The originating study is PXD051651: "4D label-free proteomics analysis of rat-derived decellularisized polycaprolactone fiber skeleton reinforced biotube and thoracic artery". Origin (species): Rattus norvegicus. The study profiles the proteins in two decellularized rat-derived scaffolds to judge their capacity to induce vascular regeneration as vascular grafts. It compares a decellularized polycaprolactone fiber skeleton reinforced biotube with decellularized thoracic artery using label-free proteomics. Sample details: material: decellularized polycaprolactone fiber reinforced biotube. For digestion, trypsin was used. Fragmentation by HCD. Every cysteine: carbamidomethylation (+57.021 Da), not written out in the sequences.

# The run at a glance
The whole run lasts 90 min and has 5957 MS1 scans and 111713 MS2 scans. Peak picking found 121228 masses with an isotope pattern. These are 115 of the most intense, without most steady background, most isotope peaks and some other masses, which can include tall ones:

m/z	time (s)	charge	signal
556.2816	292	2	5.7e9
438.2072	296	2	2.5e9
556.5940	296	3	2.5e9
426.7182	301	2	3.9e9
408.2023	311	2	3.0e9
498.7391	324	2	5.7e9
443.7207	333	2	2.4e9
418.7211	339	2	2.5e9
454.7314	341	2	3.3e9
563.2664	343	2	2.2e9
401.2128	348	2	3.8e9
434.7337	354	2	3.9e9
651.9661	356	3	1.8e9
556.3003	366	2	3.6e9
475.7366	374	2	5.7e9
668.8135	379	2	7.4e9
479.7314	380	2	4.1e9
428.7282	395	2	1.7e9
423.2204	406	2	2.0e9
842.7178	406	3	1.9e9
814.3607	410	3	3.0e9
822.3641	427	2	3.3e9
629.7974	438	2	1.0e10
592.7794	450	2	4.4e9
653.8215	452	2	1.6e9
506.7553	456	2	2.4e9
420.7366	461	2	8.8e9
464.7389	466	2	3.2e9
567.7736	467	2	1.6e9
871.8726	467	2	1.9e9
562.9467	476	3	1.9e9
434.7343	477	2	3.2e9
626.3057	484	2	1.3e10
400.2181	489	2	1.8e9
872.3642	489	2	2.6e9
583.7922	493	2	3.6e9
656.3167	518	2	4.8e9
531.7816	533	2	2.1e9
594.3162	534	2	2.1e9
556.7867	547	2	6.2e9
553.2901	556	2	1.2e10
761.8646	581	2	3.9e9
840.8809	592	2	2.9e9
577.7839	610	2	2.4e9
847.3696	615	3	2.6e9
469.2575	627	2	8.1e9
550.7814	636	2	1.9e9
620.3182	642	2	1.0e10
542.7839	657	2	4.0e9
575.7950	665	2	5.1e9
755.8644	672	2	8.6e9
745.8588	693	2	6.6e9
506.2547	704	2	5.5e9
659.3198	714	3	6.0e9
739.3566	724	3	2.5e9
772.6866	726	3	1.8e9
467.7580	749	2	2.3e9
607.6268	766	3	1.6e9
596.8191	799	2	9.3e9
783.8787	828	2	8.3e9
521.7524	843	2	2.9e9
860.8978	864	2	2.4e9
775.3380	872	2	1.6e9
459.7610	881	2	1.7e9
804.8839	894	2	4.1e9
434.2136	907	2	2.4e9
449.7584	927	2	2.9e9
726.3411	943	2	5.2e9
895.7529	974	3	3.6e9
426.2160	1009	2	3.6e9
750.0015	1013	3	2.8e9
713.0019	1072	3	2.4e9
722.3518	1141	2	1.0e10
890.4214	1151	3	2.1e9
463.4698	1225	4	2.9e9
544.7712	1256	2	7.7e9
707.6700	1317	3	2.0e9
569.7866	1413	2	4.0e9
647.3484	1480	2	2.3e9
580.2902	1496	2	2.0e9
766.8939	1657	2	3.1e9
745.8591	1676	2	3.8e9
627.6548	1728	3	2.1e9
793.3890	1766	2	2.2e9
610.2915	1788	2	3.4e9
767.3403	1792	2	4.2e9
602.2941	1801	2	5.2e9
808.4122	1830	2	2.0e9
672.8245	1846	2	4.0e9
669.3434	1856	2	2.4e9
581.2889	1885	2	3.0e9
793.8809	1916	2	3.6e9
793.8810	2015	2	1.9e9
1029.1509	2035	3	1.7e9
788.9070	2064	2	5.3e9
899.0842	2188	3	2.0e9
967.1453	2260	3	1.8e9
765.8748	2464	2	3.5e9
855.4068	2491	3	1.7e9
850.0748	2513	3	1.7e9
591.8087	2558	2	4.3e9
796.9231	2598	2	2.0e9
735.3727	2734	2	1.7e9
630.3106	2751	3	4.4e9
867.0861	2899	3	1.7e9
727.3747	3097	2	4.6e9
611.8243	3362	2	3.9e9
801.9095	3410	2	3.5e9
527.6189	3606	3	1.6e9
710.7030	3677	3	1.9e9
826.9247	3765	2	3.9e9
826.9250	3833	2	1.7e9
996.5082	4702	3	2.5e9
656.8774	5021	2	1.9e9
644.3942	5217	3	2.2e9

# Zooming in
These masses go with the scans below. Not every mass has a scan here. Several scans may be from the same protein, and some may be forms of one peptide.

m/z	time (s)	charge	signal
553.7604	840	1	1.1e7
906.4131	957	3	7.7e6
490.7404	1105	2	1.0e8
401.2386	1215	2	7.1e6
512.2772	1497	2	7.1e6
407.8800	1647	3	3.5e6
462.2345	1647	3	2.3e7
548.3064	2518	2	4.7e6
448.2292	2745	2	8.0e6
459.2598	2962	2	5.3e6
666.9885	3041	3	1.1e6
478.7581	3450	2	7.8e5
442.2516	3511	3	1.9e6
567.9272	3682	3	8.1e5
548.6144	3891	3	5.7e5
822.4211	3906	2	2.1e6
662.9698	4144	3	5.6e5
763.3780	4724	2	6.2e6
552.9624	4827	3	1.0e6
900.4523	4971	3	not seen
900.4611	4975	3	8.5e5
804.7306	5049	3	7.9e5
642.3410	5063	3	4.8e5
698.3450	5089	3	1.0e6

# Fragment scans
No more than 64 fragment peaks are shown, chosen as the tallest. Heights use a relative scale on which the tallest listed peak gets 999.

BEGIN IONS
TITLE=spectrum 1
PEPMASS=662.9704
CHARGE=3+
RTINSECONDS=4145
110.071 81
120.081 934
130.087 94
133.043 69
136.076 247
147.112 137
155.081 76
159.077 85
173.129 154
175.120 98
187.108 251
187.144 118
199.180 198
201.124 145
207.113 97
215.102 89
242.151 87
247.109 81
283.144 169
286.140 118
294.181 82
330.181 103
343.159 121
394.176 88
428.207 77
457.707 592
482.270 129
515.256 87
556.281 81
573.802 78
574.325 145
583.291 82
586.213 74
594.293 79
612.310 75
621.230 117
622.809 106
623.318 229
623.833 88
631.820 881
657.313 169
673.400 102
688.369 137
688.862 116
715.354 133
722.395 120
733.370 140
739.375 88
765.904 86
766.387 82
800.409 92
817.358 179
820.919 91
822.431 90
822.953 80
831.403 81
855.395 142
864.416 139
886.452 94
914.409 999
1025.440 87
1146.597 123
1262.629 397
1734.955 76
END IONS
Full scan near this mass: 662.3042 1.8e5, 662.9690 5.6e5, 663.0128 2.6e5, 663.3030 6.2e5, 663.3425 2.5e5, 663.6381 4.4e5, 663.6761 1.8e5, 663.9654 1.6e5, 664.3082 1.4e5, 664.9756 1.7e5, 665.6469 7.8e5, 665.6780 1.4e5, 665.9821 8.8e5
Ions assigned:
147.112  y1
294.181  y2
556.281  y4
657.313  y5
817.358  y6
914.409  y7
457.707  y7(2+)
715.354  b6
130.087  y1-NH3
1025.440  y8-H2O
583.291  b5-NH3
855.395  b8-H2O
199.180  a2
621.230  PCTDF internal
120.081  immonium F
133.043  immonium C(cam)
First choice: LIQNMDASAEPCTDFFK
Confidence in the match: fairly confident

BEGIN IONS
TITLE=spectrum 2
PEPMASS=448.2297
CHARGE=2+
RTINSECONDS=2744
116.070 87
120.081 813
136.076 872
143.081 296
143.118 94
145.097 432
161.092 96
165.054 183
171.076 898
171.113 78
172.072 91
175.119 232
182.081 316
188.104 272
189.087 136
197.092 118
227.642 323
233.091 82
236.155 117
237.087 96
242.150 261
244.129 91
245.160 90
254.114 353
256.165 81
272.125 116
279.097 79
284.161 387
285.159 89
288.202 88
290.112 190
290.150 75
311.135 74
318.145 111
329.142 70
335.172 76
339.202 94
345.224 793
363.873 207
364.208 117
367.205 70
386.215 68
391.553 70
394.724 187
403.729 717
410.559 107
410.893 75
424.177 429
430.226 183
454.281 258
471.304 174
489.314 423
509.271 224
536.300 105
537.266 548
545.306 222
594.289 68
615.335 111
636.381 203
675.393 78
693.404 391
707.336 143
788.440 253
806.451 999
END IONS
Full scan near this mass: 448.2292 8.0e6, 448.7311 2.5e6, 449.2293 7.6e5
Ions assigned:
182.081  y1
594.289  y5
189.087  b2
430.226  b4
279.097  y2-NH3
171.076  b2-H2O
284.161  b3-H2O
161.092  a2
136.076  immonium Y
First choice: STIQLGNY
Confidence in the match: fairly confident

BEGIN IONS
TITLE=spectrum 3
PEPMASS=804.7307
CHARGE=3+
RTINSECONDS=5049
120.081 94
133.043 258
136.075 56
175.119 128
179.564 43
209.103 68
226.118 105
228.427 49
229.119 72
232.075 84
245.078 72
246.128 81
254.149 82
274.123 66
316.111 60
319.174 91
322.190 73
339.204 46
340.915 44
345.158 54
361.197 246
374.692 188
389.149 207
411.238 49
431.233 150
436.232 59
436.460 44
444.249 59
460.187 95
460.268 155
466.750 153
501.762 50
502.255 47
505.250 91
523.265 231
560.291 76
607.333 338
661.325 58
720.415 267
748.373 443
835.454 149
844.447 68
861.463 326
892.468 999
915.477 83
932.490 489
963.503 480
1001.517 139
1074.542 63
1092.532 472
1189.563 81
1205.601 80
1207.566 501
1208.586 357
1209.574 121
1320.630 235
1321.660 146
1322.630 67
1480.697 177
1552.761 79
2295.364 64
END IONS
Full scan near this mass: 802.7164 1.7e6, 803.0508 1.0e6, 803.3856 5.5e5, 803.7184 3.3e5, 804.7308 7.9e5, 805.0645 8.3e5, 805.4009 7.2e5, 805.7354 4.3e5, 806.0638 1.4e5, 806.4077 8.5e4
Ions assigned:
175.119  y1
361.197  y2
460.268  y3
607.333  y4
720.415  y5
835.454  y6
892.468  y7
963.503  y8
1207.566  y10
1480.697  y12
209.103  b2
322.190  b3
436.232  b4
523.265  b5
748.373  b7
374.692  b7(2+)
861.463  b8
431.233  b8(2+)
932.490  b9
466.750  b9(2+)
1092.532  b10
1205.601  b11
1320.630  b12
1074.542  y9-H2O
1189.563  y10-H2O
505.250  b5-H2O
844.447  b8-NH3
915.477  b9-NH3
226.118  PQ internal
229.119  LD internal
232.075  AC internal
245.078  DE internal
246.128  CL-CO internal
274.123  CL internal
316.111  DEA internal
339.204  PQL internal
345.158  LAC internal
389.149  CLD internal
460.187  ACLD internal
120.081  immonium F
133.043  immonium C(cam)
First choice: AHLNSPQLACLDEAGDLFVWR
Confidence in the match: confident

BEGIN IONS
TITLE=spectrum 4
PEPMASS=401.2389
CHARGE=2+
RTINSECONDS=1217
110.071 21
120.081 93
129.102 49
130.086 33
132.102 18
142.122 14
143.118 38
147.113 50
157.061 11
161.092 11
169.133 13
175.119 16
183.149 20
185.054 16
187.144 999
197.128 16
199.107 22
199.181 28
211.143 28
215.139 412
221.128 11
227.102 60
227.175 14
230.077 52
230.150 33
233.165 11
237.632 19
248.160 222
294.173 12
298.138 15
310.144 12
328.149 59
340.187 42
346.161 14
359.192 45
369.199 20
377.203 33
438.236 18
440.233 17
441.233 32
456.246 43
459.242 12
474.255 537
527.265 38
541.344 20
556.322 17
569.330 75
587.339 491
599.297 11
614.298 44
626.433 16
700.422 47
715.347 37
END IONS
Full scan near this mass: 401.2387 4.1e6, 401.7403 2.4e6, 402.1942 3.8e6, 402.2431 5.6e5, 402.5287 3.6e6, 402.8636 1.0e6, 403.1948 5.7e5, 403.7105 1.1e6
Ions assigned:
147.113  y1
248.160  y2
377.203  y3
474.255  y4
237.632  y4(2+)
587.339  y5
294.173  y5(2+)
700.422  y6
215.139  b2
129.102  y1-H2O
130.086  y1-NH3
230.150  y2-H2O
359.192  y3-H2O
456.246  y4-H2O
569.330  y5-H2O
197.128  b2-H2O
187.144  a2
183.149  LP-CO internal
199.107  PE-CO internal
199.181  LL-CO internal
211.143  LP internal
227.102  PE internal
227.175  LL internal
328.149  PET internal
340.187  LPE internal
441.233  LPET internal
First choice: TLLPETK
Confidence in the match: confident

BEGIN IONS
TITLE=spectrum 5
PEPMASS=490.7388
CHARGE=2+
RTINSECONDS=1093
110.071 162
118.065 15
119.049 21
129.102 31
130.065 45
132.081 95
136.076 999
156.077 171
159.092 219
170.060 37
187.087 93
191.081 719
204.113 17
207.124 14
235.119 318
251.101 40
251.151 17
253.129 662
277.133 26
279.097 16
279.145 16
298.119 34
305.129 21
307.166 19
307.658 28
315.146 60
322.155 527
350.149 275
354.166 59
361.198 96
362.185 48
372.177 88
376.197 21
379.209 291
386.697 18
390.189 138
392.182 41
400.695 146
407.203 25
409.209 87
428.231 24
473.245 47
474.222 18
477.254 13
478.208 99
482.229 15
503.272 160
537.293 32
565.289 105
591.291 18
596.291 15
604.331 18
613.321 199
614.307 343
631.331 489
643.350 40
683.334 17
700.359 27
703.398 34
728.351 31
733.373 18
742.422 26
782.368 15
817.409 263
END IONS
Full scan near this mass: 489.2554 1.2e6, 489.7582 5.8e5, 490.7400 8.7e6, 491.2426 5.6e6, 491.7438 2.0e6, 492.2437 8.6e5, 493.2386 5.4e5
Ions assigned:
156.077  y1
253.129  y2
390.189  y3
503.272  y4
631.331  y5
817.409  y6
409.209  y6(2+)
350.149  b2
478.208  b3
591.291  b4
728.351  b5
235.119  y2-H2O
372.177  y3-H2O
614.307  y5-NH3
307.658  y5-NH3(2+)
400.695  y6-NH3(2+)
322.155  a2
700.359  a5
482.229  precursor-NH3(2+)
251.151  IH internal
315.146  WQ internal
379.209  QIH internal
428.231  WQI internal
565.289  WQIH internal
110.071  immonium H
136.076  immonium Y
159.092  immonium W
First choice: YWQIHPH
Confidence in the match: confident

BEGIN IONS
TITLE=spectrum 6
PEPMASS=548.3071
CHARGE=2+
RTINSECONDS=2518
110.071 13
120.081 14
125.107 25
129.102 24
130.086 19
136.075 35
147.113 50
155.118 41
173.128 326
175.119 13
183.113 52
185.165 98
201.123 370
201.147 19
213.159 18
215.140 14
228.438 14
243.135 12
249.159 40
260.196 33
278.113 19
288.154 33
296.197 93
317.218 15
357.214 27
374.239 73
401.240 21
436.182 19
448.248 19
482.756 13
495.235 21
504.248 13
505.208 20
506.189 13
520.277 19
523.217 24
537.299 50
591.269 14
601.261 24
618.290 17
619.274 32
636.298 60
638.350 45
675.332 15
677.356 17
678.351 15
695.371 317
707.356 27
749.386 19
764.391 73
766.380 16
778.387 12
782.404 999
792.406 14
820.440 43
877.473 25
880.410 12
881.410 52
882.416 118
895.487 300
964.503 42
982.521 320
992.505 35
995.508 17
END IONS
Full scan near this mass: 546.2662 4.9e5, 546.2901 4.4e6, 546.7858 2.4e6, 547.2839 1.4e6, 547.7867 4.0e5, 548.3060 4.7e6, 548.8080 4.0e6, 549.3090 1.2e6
Ions assigned:
147.113  y1
260.196  y2
374.239  y3
537.299  y4
638.350  y5
695.371  y6
782.404  y7
895.487  y8
448.248  y8(2+)
982.521  y9
201.123  b2
401.240  b4
129.102  y1-H2O
130.086  y1-NH3
357.214  y3-NH3
520.277  y4-NH3
677.356  y6-H2O
678.351  y6-NH3
764.391  y7-H2O
877.473  y8-H2O
964.503  y9-H2O
482.756  y9-H2O(2+)
183.113  b2-H2O
296.197  b3-H2O
173.128  a2
278.113  YN internal
288.154  SIS internal
436.182  GTYN internal
136.075  immonium Y
First choice: LSISGTYNLK
Confidence in the match: confident

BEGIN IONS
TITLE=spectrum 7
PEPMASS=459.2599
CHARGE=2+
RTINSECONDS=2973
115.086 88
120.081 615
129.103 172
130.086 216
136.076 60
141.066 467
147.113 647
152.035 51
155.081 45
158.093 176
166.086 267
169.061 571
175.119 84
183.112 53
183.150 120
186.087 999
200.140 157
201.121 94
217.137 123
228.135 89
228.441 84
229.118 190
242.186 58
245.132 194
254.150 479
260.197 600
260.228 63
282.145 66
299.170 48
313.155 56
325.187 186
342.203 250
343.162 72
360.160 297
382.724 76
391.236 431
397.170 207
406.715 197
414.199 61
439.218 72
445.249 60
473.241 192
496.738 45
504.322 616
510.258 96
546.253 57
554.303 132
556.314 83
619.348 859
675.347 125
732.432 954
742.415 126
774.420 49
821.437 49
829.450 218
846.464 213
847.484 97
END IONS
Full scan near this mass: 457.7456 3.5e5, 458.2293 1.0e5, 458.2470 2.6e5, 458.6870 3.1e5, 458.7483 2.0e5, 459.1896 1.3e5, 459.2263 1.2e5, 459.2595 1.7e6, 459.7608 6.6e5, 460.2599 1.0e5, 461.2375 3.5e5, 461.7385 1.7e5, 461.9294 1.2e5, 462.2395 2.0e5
Ions assigned:
147.113  y1
260.197  y2
391.236  y3
504.322  y4
619.348  y5
732.432  y6
186.087  b2
299.170  b3
414.199  b4
129.103  y1-H2O
130.086  y1-NH3
242.186  y2-H2O
829.450  y7-NH3
169.061  b2-NH3
282.145  b3-NH3
397.170  b4-NH3
510.258  b5-NH3
158.093  a2
200.140  NL-CO internal
201.121  LD-CO internal
217.137  IM-CO internal
228.135  NL internal
229.118  LD internal
245.132  IM internal
342.203  LDI internal
343.162  NLD internal
360.160  DIM internal
473.241  LDIM internal
First choice: ANLDIMIK
Confidence in the match: confident

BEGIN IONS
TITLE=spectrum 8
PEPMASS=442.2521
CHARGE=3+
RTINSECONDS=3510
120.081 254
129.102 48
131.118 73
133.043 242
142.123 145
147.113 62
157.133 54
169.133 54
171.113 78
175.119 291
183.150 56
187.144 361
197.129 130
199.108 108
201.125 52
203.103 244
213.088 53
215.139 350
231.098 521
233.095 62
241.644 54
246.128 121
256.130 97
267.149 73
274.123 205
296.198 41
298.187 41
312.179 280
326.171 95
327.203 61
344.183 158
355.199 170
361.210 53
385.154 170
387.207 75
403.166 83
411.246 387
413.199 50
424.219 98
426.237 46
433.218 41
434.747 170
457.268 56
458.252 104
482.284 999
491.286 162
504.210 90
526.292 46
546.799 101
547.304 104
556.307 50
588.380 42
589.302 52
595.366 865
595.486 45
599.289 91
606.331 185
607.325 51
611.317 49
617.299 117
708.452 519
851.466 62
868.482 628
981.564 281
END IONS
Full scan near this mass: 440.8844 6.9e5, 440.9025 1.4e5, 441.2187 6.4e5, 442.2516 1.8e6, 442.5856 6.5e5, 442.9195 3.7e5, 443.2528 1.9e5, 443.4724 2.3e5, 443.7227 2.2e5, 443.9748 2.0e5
Ions assigned:
175.119  y1
312.179  y2
411.246  y3
482.284  y4
241.644  y4(2+)
595.366  y5
298.187  y5(2+)
708.452  y6
868.482  y7
434.747  y7(2+)
981.564  y8
491.286  y8(2+)
606.331  y10(2+)
215.139  b2
344.183  b3
457.268  b4
617.299  b5
851.466  y7-NH3
426.237  y7-NH3(2+)
546.799  y9-H2O(2+)
197.129  b2-H2O
326.171  b3-H2O
599.289  b5-H2O
187.144  a2
589.302  a5
171.113  AV internal
203.103  TE-CO internal
213.088  TE-H2O internal
231.098  TE internal
246.128  LC-CO internal
274.123  LC internal
385.154  ELC-H2O internal
387.207  LCL internal
403.166  ELC internal
504.210  TELC internal
133.043  immonium C(cam)
547.304  y9-H2O(2+) M+1
First choice: ITELCLLAVHR
Confidence in the match: confident

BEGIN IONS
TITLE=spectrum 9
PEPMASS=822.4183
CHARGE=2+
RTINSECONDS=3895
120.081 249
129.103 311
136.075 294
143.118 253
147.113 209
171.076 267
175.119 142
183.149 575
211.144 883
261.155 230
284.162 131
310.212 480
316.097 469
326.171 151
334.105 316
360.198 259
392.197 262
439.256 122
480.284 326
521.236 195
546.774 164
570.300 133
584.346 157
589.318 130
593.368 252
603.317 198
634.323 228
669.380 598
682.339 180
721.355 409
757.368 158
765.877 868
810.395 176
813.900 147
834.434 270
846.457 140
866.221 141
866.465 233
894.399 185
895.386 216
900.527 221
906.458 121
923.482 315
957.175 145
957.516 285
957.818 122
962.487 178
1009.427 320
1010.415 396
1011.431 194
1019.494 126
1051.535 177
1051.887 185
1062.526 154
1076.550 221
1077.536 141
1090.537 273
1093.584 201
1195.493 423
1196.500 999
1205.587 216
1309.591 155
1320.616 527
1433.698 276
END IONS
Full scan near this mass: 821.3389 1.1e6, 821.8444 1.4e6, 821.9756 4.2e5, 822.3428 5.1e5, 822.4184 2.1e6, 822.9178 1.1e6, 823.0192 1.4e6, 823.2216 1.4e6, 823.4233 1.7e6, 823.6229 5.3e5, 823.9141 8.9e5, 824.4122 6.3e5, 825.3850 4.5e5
Ions assigned:
147.113  y1
261.155  y2
392.197  y3
521.236  y4
634.323  y5
721.355  y6
834.434  y7
962.487  y8
1076.550  y9
1205.587  y10
1320.616  y11
1433.698  y12
765.877  y13(2+)
211.144  b2
439.256  b4
682.339  b6
810.395  b7
923.482  b8
129.103  y1-H2O
757.368  y13-NH3(2+)
906.458  b8-NH3
183.149  a2
813.900  precursor-NH3(2+)
326.171  PID internal
First choice: LPIDENQLSLEMNK
Confidence in the match: confident

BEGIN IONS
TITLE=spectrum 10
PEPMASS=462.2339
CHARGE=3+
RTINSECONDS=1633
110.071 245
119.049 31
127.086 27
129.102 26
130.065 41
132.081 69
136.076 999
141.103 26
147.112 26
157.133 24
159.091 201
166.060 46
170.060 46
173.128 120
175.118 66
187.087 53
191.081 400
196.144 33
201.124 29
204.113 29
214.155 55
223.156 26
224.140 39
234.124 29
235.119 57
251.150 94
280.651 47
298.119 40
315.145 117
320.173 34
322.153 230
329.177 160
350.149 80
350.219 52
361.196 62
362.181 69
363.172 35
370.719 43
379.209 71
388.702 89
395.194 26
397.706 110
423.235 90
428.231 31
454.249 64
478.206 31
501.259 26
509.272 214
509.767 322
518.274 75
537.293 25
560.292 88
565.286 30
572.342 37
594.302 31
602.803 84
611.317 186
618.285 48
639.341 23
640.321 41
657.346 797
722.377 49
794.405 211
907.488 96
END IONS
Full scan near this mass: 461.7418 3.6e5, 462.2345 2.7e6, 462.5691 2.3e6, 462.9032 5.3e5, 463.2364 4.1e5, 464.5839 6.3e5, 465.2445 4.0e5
Against scan 5, the neutral mass is about 404.22 Da heavier. Shared peaks include that scan's b2 and b3. Moved by the same mass, divided by the ion's charge: scan 5's y1 to 560.292 (y4 here), y2 to 657.346 (y5 here), y3 to 794.405 (y6 here), y4 to 907.488 (y7 here), y6(2+) to 611.317 (y9(2+) here).
Ions assigned:
175.118  y1
423.235  y3
560.292  y4
280.651  y4(2+)
657.346  y5
329.177  y5(2+)
794.405  y6
397.706  y6(2+)
907.488  y7
454.249  y7(2+)
518.274  y8(2+)
611.317  y9(2+)
350.149  b2
478.206  b3
639.341  y5-H2O
640.321  y5-NH3
320.173  y5-H2O(2+)
388.702  y6-H2O(2+)
509.272  y8-H2O(2+)
509.767  y8-NH3(2+)
602.803  y9-NH3(2+)
322.153  a2
223.156  IH-CO internal
235.119  HP internal
251.150  IH internal
315.145  WQ internal
379.209  QIH internal
428.231  WQI internal
565.286  WQIH internal
110.071  immonium H
136.076  immonium Y
159.091  immonium W
First choice: YWQIHPHTFR
Confidence in the match: confident

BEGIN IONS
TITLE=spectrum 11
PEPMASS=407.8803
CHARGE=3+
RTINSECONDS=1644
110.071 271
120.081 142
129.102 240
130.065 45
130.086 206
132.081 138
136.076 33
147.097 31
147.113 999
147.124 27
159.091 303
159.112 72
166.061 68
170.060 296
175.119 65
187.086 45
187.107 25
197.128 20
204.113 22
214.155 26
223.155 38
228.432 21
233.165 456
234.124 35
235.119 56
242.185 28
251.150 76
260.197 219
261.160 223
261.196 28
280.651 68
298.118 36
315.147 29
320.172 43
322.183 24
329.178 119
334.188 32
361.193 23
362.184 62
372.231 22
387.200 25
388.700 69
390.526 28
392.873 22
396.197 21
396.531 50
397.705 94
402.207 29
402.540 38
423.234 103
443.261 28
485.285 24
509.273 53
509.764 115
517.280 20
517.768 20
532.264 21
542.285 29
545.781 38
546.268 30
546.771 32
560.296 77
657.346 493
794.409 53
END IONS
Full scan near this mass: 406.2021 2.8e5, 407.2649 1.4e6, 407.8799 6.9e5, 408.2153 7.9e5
Relative to scan 10, the neutral mass is about 163.06 Da lighter. The two peak together, so the shorter may have broken off the longer in the ion source. Recurring here: that scan's y1, y3, y4, y4(2+), y5, y5(2+), y6 and y6(2+). Shifted by that mass: scan 10's b3 to 315.147 (b2 here).
Ions assigned:
175.119  y1
322.183  y2
423.234  y3
560.296  y4
280.651  y4(2+)
657.346  y5
329.178  y5(2+)
794.409  y6
397.705  y6(2+)
315.147  b2
542.285  y4-H2O
320.172  y5-H2O(2+)
388.700  y6-H2O(2+)
509.273  y8-H2O(2+)
509.764  y8-NH3(2+)
298.118  b2-NH3
402.207  precursor-NH3(3+)
110.071  immonium H
120.081  immonium F
159.091  immonium W
402.540  precursor-NH3(3+) M+1
First choice: WQIHPHTFR
Confidence in the match: confident

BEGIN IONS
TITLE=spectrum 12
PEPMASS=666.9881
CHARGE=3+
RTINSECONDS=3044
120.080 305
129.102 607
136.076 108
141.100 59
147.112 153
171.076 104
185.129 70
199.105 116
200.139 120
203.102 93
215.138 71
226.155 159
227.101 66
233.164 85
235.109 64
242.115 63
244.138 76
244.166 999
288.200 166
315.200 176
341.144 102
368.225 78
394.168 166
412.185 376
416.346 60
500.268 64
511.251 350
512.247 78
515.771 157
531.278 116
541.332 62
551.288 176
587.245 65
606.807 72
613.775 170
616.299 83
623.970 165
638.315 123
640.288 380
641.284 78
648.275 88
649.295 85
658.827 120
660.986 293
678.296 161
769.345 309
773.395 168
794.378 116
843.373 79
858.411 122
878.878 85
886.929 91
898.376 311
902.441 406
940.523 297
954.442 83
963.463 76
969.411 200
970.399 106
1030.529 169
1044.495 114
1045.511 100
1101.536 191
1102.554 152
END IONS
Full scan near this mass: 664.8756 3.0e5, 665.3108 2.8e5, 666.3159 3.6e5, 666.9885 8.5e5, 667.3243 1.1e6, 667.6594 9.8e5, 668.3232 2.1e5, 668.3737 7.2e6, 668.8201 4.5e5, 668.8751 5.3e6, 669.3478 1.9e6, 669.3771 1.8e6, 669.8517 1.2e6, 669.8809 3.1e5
Ions assigned: -
First choice: no peptide assigned

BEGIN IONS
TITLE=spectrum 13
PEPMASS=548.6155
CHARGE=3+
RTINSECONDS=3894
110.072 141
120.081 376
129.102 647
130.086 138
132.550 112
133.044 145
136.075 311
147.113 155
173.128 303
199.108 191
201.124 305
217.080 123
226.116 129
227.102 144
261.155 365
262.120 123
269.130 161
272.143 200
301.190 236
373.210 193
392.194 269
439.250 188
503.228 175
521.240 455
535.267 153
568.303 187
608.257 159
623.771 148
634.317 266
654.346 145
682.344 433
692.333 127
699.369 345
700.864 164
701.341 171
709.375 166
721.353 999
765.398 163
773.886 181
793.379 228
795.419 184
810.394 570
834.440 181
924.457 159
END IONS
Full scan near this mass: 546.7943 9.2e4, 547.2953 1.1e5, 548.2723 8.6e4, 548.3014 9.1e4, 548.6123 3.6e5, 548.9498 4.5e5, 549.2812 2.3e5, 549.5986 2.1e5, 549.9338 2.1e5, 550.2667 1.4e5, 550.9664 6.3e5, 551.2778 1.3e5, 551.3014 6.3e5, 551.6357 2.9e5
The same neutral mass as scan 9, in a different charge state and at about the same time. Recurring here: that scan's b7, y1, y2, y3, y4, y5, y6 and y7.
Ions assigned:
147.113  y1
261.155  y2
392.194  y3
521.240  y4
634.317  y5
721.353  y6
834.440  y7
439.250  b4
568.303  b5
682.344  b6
810.394  b7
129.102  y1-H2O
130.086  y1-NH3
503.228  y4-H2O
793.379  b7-NH3
654.346  a6
173.128  LS-CO internal
201.124  LS internal
First choice: LPIDENQLSLEMNK
Confidence in the match: confident

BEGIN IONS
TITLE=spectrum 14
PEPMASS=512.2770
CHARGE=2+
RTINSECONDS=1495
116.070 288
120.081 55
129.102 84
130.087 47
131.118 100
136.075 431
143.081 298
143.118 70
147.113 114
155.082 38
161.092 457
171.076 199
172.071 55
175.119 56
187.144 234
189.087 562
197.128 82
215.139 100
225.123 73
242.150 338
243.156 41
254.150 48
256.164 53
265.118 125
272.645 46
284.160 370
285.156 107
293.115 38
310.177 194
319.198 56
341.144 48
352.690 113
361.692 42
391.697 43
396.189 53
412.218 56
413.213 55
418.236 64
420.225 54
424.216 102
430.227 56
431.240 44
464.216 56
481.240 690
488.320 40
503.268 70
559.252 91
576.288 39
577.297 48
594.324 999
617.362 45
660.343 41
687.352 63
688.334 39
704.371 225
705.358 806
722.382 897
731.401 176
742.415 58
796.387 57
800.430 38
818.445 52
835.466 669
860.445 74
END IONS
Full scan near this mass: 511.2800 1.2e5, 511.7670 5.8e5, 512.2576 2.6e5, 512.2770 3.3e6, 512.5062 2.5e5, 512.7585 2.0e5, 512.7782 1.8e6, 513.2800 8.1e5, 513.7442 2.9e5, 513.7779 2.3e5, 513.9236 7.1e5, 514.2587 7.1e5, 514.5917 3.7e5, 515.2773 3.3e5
Relative to scan 2, the neutral mass is about 128.09 Da heavier. Shared peaks include that scan's b2 and b4. Moved by the same mass: that scan's y1 to 310.177 (y2 here), y5 to 722.382 (y6 here).
Ions assigned:
147.113  y1
310.177  y2
424.216  y3
481.240  y4
594.324  y5
722.382  y6
361.692  y6(2+)
835.466  y7
418.236  y7(2+)
189.087  b2
430.227  b4
129.102  y1-H2O
130.087  y1-NH3
464.216  y4-NH3
577.297  y5-NH3
705.358  y6-NH3
818.445  y7-NH3
171.076  b2-H2O
284.160  b3-H2O
412.218  b4-H2O
161.092  a2
503.268  precursor-H2O(2+)
172.071  GN internal
187.144  TI-CO internal
197.128  TI-H2O internal
215.139  TI internal
242.150  IQ internal
285.156  LGN internal
413.213  QLGN internal
136.075  immonium Y
First choice: STIQLGNYK
Confidence in the match: confident

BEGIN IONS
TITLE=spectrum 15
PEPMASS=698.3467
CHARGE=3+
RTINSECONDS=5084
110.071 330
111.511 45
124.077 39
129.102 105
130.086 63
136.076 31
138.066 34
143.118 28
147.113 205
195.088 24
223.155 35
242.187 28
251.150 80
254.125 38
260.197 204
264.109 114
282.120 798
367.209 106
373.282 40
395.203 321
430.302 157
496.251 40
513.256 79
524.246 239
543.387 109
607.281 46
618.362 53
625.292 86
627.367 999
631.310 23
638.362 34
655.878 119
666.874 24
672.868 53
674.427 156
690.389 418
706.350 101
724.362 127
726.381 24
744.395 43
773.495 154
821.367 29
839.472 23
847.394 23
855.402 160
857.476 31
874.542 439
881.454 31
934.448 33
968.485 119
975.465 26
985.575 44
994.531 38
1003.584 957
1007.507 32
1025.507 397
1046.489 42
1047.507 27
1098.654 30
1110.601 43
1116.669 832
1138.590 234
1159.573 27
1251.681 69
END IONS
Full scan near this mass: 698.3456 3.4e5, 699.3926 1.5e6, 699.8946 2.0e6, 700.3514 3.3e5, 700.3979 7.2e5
Ions assigned:
147.113  y1
847.394  y6
1046.489  y8
1159.573  y9
821.367  b7
934.448  b8
129.102  y1-H2O
130.086  y1-NH3
264.109  b5-H2O(2+)
136.076  immonium Y
First choice: EKDGDLYILAQNFFYEK
Confidence in the match: fairly confident

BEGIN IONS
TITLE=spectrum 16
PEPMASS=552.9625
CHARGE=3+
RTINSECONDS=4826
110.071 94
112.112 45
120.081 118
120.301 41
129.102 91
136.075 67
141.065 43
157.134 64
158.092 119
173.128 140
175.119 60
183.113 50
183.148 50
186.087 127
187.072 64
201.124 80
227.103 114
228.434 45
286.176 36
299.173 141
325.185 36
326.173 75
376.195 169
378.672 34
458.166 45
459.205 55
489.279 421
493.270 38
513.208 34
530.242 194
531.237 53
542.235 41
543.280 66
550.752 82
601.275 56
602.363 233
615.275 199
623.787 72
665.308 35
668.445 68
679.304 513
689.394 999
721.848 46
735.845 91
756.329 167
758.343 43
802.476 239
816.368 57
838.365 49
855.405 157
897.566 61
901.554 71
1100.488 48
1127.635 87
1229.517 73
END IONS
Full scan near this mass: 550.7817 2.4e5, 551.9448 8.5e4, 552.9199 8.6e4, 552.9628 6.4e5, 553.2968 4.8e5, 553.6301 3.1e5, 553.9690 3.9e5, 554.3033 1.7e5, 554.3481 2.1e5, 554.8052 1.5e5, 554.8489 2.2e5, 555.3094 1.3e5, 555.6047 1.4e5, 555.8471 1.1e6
Ions assigned:
175.119  y1
376.195  y3
489.279  y4
602.363  y5
689.394  y6
802.476  y7
901.554  y8
1127.635  y10
186.087  b2
299.173  b3
459.205  b4
530.242  b5
756.329  b7
855.405  b8
513.208  b5-NH3
838.365  b8-NH3
158.092  a2
173.128  IS-CO internal
183.113  IS-H2O internal
201.124  IS internal
227.103  PE internal
326.173  PEV internal
First choice: NALCAPEVISLINSR
Confidence in the match: confident

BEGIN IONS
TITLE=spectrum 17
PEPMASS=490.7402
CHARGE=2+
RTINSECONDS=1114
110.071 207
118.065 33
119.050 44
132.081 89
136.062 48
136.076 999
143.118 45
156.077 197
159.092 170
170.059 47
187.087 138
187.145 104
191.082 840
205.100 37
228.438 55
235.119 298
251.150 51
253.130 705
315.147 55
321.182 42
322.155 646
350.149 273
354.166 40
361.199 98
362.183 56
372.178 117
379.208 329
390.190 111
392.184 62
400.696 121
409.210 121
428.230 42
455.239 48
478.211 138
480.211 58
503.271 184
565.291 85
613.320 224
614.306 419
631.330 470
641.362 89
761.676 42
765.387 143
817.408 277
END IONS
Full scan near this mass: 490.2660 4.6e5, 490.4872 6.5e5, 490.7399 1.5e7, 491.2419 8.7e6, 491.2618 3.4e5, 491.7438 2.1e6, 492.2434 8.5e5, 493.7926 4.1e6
Same precursor as scan 5 and at about the same time. Shared peaks include that scan's b3, y1, y2, y3, y4, y5, y6 and y6(2+).
Ions assigned:
156.077  y1
253.130  y2
390.190  y3
503.271  y4
631.330  y5
817.408  y6
409.210  y6(2+)
350.149  b2
478.211  b3
235.119  y2-H2O
372.178  y3-H2O
614.306  y5-NH3
400.696  y6-NH3(2+)
322.155  a2
251.150  IH internal
315.147  WQ internal
379.208  QIH internal
428.230  WQI internal
565.291  WQIH internal
110.071  immonium H
136.076  immonium Y
159.092  immonium W
First choice: YWQIHPH
Confidence in the match: confident

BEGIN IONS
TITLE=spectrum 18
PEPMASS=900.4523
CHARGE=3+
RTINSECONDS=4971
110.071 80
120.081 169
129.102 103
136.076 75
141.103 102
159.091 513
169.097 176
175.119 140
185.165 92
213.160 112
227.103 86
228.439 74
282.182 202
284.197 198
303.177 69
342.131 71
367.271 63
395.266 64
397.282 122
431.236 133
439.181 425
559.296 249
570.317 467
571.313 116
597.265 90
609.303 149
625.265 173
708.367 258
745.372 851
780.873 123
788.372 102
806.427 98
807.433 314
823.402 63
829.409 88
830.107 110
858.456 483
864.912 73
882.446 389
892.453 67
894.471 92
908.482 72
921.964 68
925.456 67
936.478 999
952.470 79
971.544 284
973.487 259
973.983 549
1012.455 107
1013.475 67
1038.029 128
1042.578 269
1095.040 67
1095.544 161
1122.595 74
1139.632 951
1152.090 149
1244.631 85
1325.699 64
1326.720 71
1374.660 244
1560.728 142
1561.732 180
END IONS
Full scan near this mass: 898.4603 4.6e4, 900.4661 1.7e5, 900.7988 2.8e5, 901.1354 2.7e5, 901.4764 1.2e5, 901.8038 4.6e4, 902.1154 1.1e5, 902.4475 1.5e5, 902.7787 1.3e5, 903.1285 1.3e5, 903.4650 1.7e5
Ions assigned:
175.119  y1
303.177  y2
431.236  y3
559.296  y4
745.372  y5
858.456  y6
971.544  y7
1042.578  y8
1139.632  y9
570.317  y9(2+)
1325.699  y10
882.446  y14(2+)
609.303  b5
708.367  b6
807.433  b7
936.478  b8
1374.660  b12
1560.728  b13
780.873  b13(2+)
864.912  b15(2+)
1122.595  y9-NH3
908.482  a8
141.103  PA-CO internal
169.097  PA internal
227.103  EP internal
282.182  PAL internal
342.131  PED internal
395.266  PALI internal
439.181  PPED internal
625.265  PPEDW internal
110.071  immonium H
159.091  immonium W
1561.732  b13 M+1
First choice: LTEHQVVEPPEDWPALIWQQQR
Confidence in the match: fairly confident

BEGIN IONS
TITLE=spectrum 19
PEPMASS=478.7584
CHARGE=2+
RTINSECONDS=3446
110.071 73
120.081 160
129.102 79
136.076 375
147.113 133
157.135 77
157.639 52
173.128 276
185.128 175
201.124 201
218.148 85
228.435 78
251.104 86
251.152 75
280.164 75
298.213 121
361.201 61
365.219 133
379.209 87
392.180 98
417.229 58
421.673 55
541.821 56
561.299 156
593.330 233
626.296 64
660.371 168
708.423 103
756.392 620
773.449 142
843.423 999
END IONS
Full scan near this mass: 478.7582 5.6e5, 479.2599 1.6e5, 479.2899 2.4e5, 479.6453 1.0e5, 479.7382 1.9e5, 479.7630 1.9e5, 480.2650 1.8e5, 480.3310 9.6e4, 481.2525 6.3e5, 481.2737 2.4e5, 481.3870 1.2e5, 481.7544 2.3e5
Ions assigned:
147.113  y1
218.148  y2
365.219  y3
593.330  y5
756.392  y6
843.423  y7
201.124  b2
129.102  y1-H2O
173.128  a2
251.104  SY internal
392.180  YLD internal
120.081  immonium F
136.076  immonium Y
First choice: ISYLDFAK
Confidence in the match: confident

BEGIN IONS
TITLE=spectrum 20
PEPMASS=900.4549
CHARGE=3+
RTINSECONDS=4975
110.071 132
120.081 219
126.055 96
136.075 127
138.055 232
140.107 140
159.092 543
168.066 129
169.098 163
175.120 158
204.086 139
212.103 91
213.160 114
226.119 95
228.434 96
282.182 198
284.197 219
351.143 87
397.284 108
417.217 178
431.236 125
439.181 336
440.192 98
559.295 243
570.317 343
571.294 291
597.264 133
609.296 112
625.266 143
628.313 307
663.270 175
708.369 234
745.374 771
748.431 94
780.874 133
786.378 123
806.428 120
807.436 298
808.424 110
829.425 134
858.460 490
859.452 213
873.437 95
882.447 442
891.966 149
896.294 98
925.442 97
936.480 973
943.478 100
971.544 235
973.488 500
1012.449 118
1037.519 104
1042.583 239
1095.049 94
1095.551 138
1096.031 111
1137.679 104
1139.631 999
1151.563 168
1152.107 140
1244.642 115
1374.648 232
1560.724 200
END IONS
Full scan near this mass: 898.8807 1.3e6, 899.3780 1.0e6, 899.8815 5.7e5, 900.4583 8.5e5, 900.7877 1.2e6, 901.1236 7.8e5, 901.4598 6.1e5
Same precursor as scan 18 and at about the same time. Shared peaks include scan 18's y4, y5, y6, y7, y8, y9, y9(2+) and y14(2+).
Ions assigned:
175.120  y1
431.236  y3
559.295  y4
745.374  y5
858.460  y6
971.544  y7
1042.583  y8
1139.631  y9
570.317  y9(2+)
882.447  y14(2+)
609.296  b5
708.369  b6
807.436  b7
936.480  b8
1374.648  b12
1560.724  b13
780.874  b13(2+)
873.437  y14-H2O(2+)
1037.519  y17-NH3(2+)
169.098  PA internal
282.182  PAL internal
439.181  PPED internal
625.266  PPEDW internal
110.071  immonium H
159.092  immonium W
First choice: LTEHQVVEPPEDWPALIWQQQR
Confidence in the match: confident

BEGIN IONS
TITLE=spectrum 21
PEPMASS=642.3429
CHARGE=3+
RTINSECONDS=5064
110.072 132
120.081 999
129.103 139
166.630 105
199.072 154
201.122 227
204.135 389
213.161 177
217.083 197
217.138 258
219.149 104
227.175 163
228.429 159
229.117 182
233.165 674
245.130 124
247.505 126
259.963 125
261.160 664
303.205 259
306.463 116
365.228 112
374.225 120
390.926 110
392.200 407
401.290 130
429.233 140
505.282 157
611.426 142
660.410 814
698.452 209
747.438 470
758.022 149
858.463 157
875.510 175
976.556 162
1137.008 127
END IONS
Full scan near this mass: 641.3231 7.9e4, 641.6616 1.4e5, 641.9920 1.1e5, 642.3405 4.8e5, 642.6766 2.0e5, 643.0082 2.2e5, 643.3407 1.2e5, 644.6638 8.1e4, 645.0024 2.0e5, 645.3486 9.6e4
Ions assigned:
204.135  y2
303.205  y3
660.410  y6
747.438  y7
374.225  y7(2+)
875.510  y8
976.556  y9
261.160  b2
392.200  b3
505.282  b4
129.103  y1-H2O
858.463  y8-NH3
233.165  a2
199.072  ES-H2O internal
201.122  VE-CO internal
213.161  IV internal
217.083  ES internal
217.138  MI-CO internal
229.117  VE internal
245.130  MI internal
429.233  IVES internal
120.081  immonium F
First choice: IFMIVESETQSPLFVGK
Confidence in the match: confident

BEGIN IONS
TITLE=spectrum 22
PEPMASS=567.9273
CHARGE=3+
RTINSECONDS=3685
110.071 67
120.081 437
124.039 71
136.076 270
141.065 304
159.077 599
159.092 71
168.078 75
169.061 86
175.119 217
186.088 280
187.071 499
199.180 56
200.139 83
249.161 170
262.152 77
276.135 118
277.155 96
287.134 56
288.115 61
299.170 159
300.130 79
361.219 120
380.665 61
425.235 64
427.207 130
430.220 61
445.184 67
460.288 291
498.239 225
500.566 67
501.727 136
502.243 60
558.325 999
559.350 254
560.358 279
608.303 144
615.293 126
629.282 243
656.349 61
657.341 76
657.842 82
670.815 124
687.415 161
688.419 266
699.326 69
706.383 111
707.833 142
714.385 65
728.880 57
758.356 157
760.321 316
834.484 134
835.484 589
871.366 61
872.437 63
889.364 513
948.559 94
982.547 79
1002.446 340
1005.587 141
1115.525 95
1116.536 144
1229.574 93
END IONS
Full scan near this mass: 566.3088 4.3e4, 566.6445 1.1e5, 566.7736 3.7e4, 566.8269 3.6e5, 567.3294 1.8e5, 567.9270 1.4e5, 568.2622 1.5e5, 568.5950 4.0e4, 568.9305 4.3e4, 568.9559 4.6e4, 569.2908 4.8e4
Ions assigned:
175.119  y1
427.207  y3
498.239  y4
629.282  y5
760.321  y6
380.665  y6(2+)
889.364  y7
445.184  y7(2+)
1002.446  y8
501.727  y8(2+)
1115.525  y9
1229.574  y10
615.293  y10(2+)
707.833  y12(2+)
758.356  y13(2+)
187.071  b2
288.115  b3
670.815  y11-NH3(2+)
699.326  y12-NH3(2+)
169.061  b2-H2O
159.077  a2
287.134  TGQ internal
300.130  GQN internal
110.071  immonium H
First choice: GETGQNLLEMMAHDR
Confidence in the match: confident
Another precursor seems to contribute: QGIFQVVVSR, 2+, precursor 566.83. Ions: b2 186.088, y2 262.152, b3 299.170, y3 361.219, y4 460.288, y6 687.415, y7 834.484

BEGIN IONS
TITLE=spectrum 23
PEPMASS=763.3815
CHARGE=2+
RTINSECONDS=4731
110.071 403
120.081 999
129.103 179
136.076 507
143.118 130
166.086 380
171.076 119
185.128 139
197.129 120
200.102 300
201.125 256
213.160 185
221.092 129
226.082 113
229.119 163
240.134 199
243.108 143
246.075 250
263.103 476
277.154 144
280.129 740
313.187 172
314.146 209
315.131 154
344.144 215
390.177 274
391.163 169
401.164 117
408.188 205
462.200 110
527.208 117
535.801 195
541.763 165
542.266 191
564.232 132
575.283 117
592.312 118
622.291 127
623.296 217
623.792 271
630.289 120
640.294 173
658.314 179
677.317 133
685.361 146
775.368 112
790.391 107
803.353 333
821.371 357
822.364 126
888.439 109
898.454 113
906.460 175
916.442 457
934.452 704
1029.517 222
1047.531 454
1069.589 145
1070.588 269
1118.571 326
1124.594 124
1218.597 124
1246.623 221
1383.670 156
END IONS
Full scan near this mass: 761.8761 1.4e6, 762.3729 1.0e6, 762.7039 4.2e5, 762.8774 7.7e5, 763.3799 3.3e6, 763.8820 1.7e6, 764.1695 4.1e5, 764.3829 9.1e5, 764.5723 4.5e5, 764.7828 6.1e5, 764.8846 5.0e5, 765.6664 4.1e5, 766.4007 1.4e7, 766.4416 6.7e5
Compared with scan 15, the neutral mass is about 567.27 Da lighter. Recurring here: scan 15's b7 and b8. Moved by the same mass: that scan's y6 to 280.129 (y2 here), y9 to 592.312 (y5 here).
Ions assigned:
166.086  y1
280.129  y2
408.188  y3
592.312  y5
658.314  b6
821.371  b7
934.452  b8
1047.531  b9
1118.571  b10
1246.623  b11
263.103  y2-NH3
390.177  y3-H2O
391.163  y3-NH3
462.200  y4-NH3
575.283  y5-NH3
240.134  b2-H2O
527.208  b5-H2O
640.294  b6-H2O
803.353  b7-H2O
916.442  b8-H2O
1029.517  b9-H2O
906.460  a8
185.128  LA internal
200.102  AQ internal
201.125  DL-CO internal
229.119  DL internal
243.108  QN internal
277.154  LY internal
313.187  LAQ internal
314.146  AQN internal
401.164  DGDL internal
120.081  immonium F
136.076  immonium Y
First choice: EKDGDLYILAQNF
Confidence in the match: confident

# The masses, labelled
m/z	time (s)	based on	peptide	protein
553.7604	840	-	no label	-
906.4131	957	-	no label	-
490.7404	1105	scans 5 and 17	YWQIHPH	Dcn
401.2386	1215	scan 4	TLLPETK	RT1-Da
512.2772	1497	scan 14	STIQLGNYK	Dcn
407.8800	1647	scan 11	WQIHPHTFR	Dcn
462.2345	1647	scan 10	YWQIHPHTFR	Dcn
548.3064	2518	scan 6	LSISGTYNLK	Serpina1
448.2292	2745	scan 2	STIQLGNY	Dcn
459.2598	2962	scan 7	ANLDIMIK	RT1-Da
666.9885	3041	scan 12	no label	-
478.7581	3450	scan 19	ISYLDFAK	Hs2st1
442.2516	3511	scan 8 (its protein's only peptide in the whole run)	ITELCLLAVHR	Trex1 (rests on one peptide)
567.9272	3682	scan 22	GETGQNLLEMMAHDR	Ranbp2
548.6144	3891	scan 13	LPIDENQLSLEMNK	Mme
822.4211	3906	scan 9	LPIDENQLSLEMNK	Mme
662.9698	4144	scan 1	LIQNMDASAEPCTDFFK	Mme
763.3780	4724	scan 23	EKDGDLYILAQNF	Hs2st1
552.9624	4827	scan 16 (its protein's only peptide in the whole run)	NALCAPEVISLINSR	Faf2 (rests on one peptide)
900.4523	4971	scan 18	LTEHQVVEPPEDWPALIWQQQR	Edc4
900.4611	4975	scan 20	LTEHQVVEPPEDWPALIWQQQR	Edc4
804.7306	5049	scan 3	AHLNSPQLACLDEAGDLFVWR	Edc4
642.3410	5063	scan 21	IFMIVESETQSPLFVGK	Serpina1
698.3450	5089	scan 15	EKDGDLYILAQNFFYEK	Hs2st1

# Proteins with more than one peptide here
- Scans 1, 9 and 13: 2 peptides of Neprilysin (Mme, P07861). These scans cover residues 69-85 and 262-275 of its 750 residues.
- Scans 2, 5, 10, 11, 14 and 17: 5 peptides of Decorin (Dcn, Q01129). These scans cover residues 331-340 and 346-354 of its 354 residues.
- Scans 3, 18 and 20: 2 peptides of Enhancer of mRNA-decapping protein 4 (Edc4, Q3ZAV8). These scans cover residues 185-205 and 944-965 of its 1407 residues.
- Scans 4 and 7: 2 peptides of Histocompatibility 2, class II antigen E alpha (RT1-Da, Q6MG98). These scans cover residues 93-100 and 209-215 of its 255 residues.
- Scans 6 and 21: 2 peptides of Alpha-1-antiproteinase (Serpina1, P17475). These scans cover residues 309-318 and 389-405 of its 411 residues.
- Scans 15, 19 and 23: 3 peptides of Heparan sulfate 2-O-sulfotransferase 1 (Hs2st1, G3V7N0). These scans cover residues 143-150 and 334-350 of its 356 residues.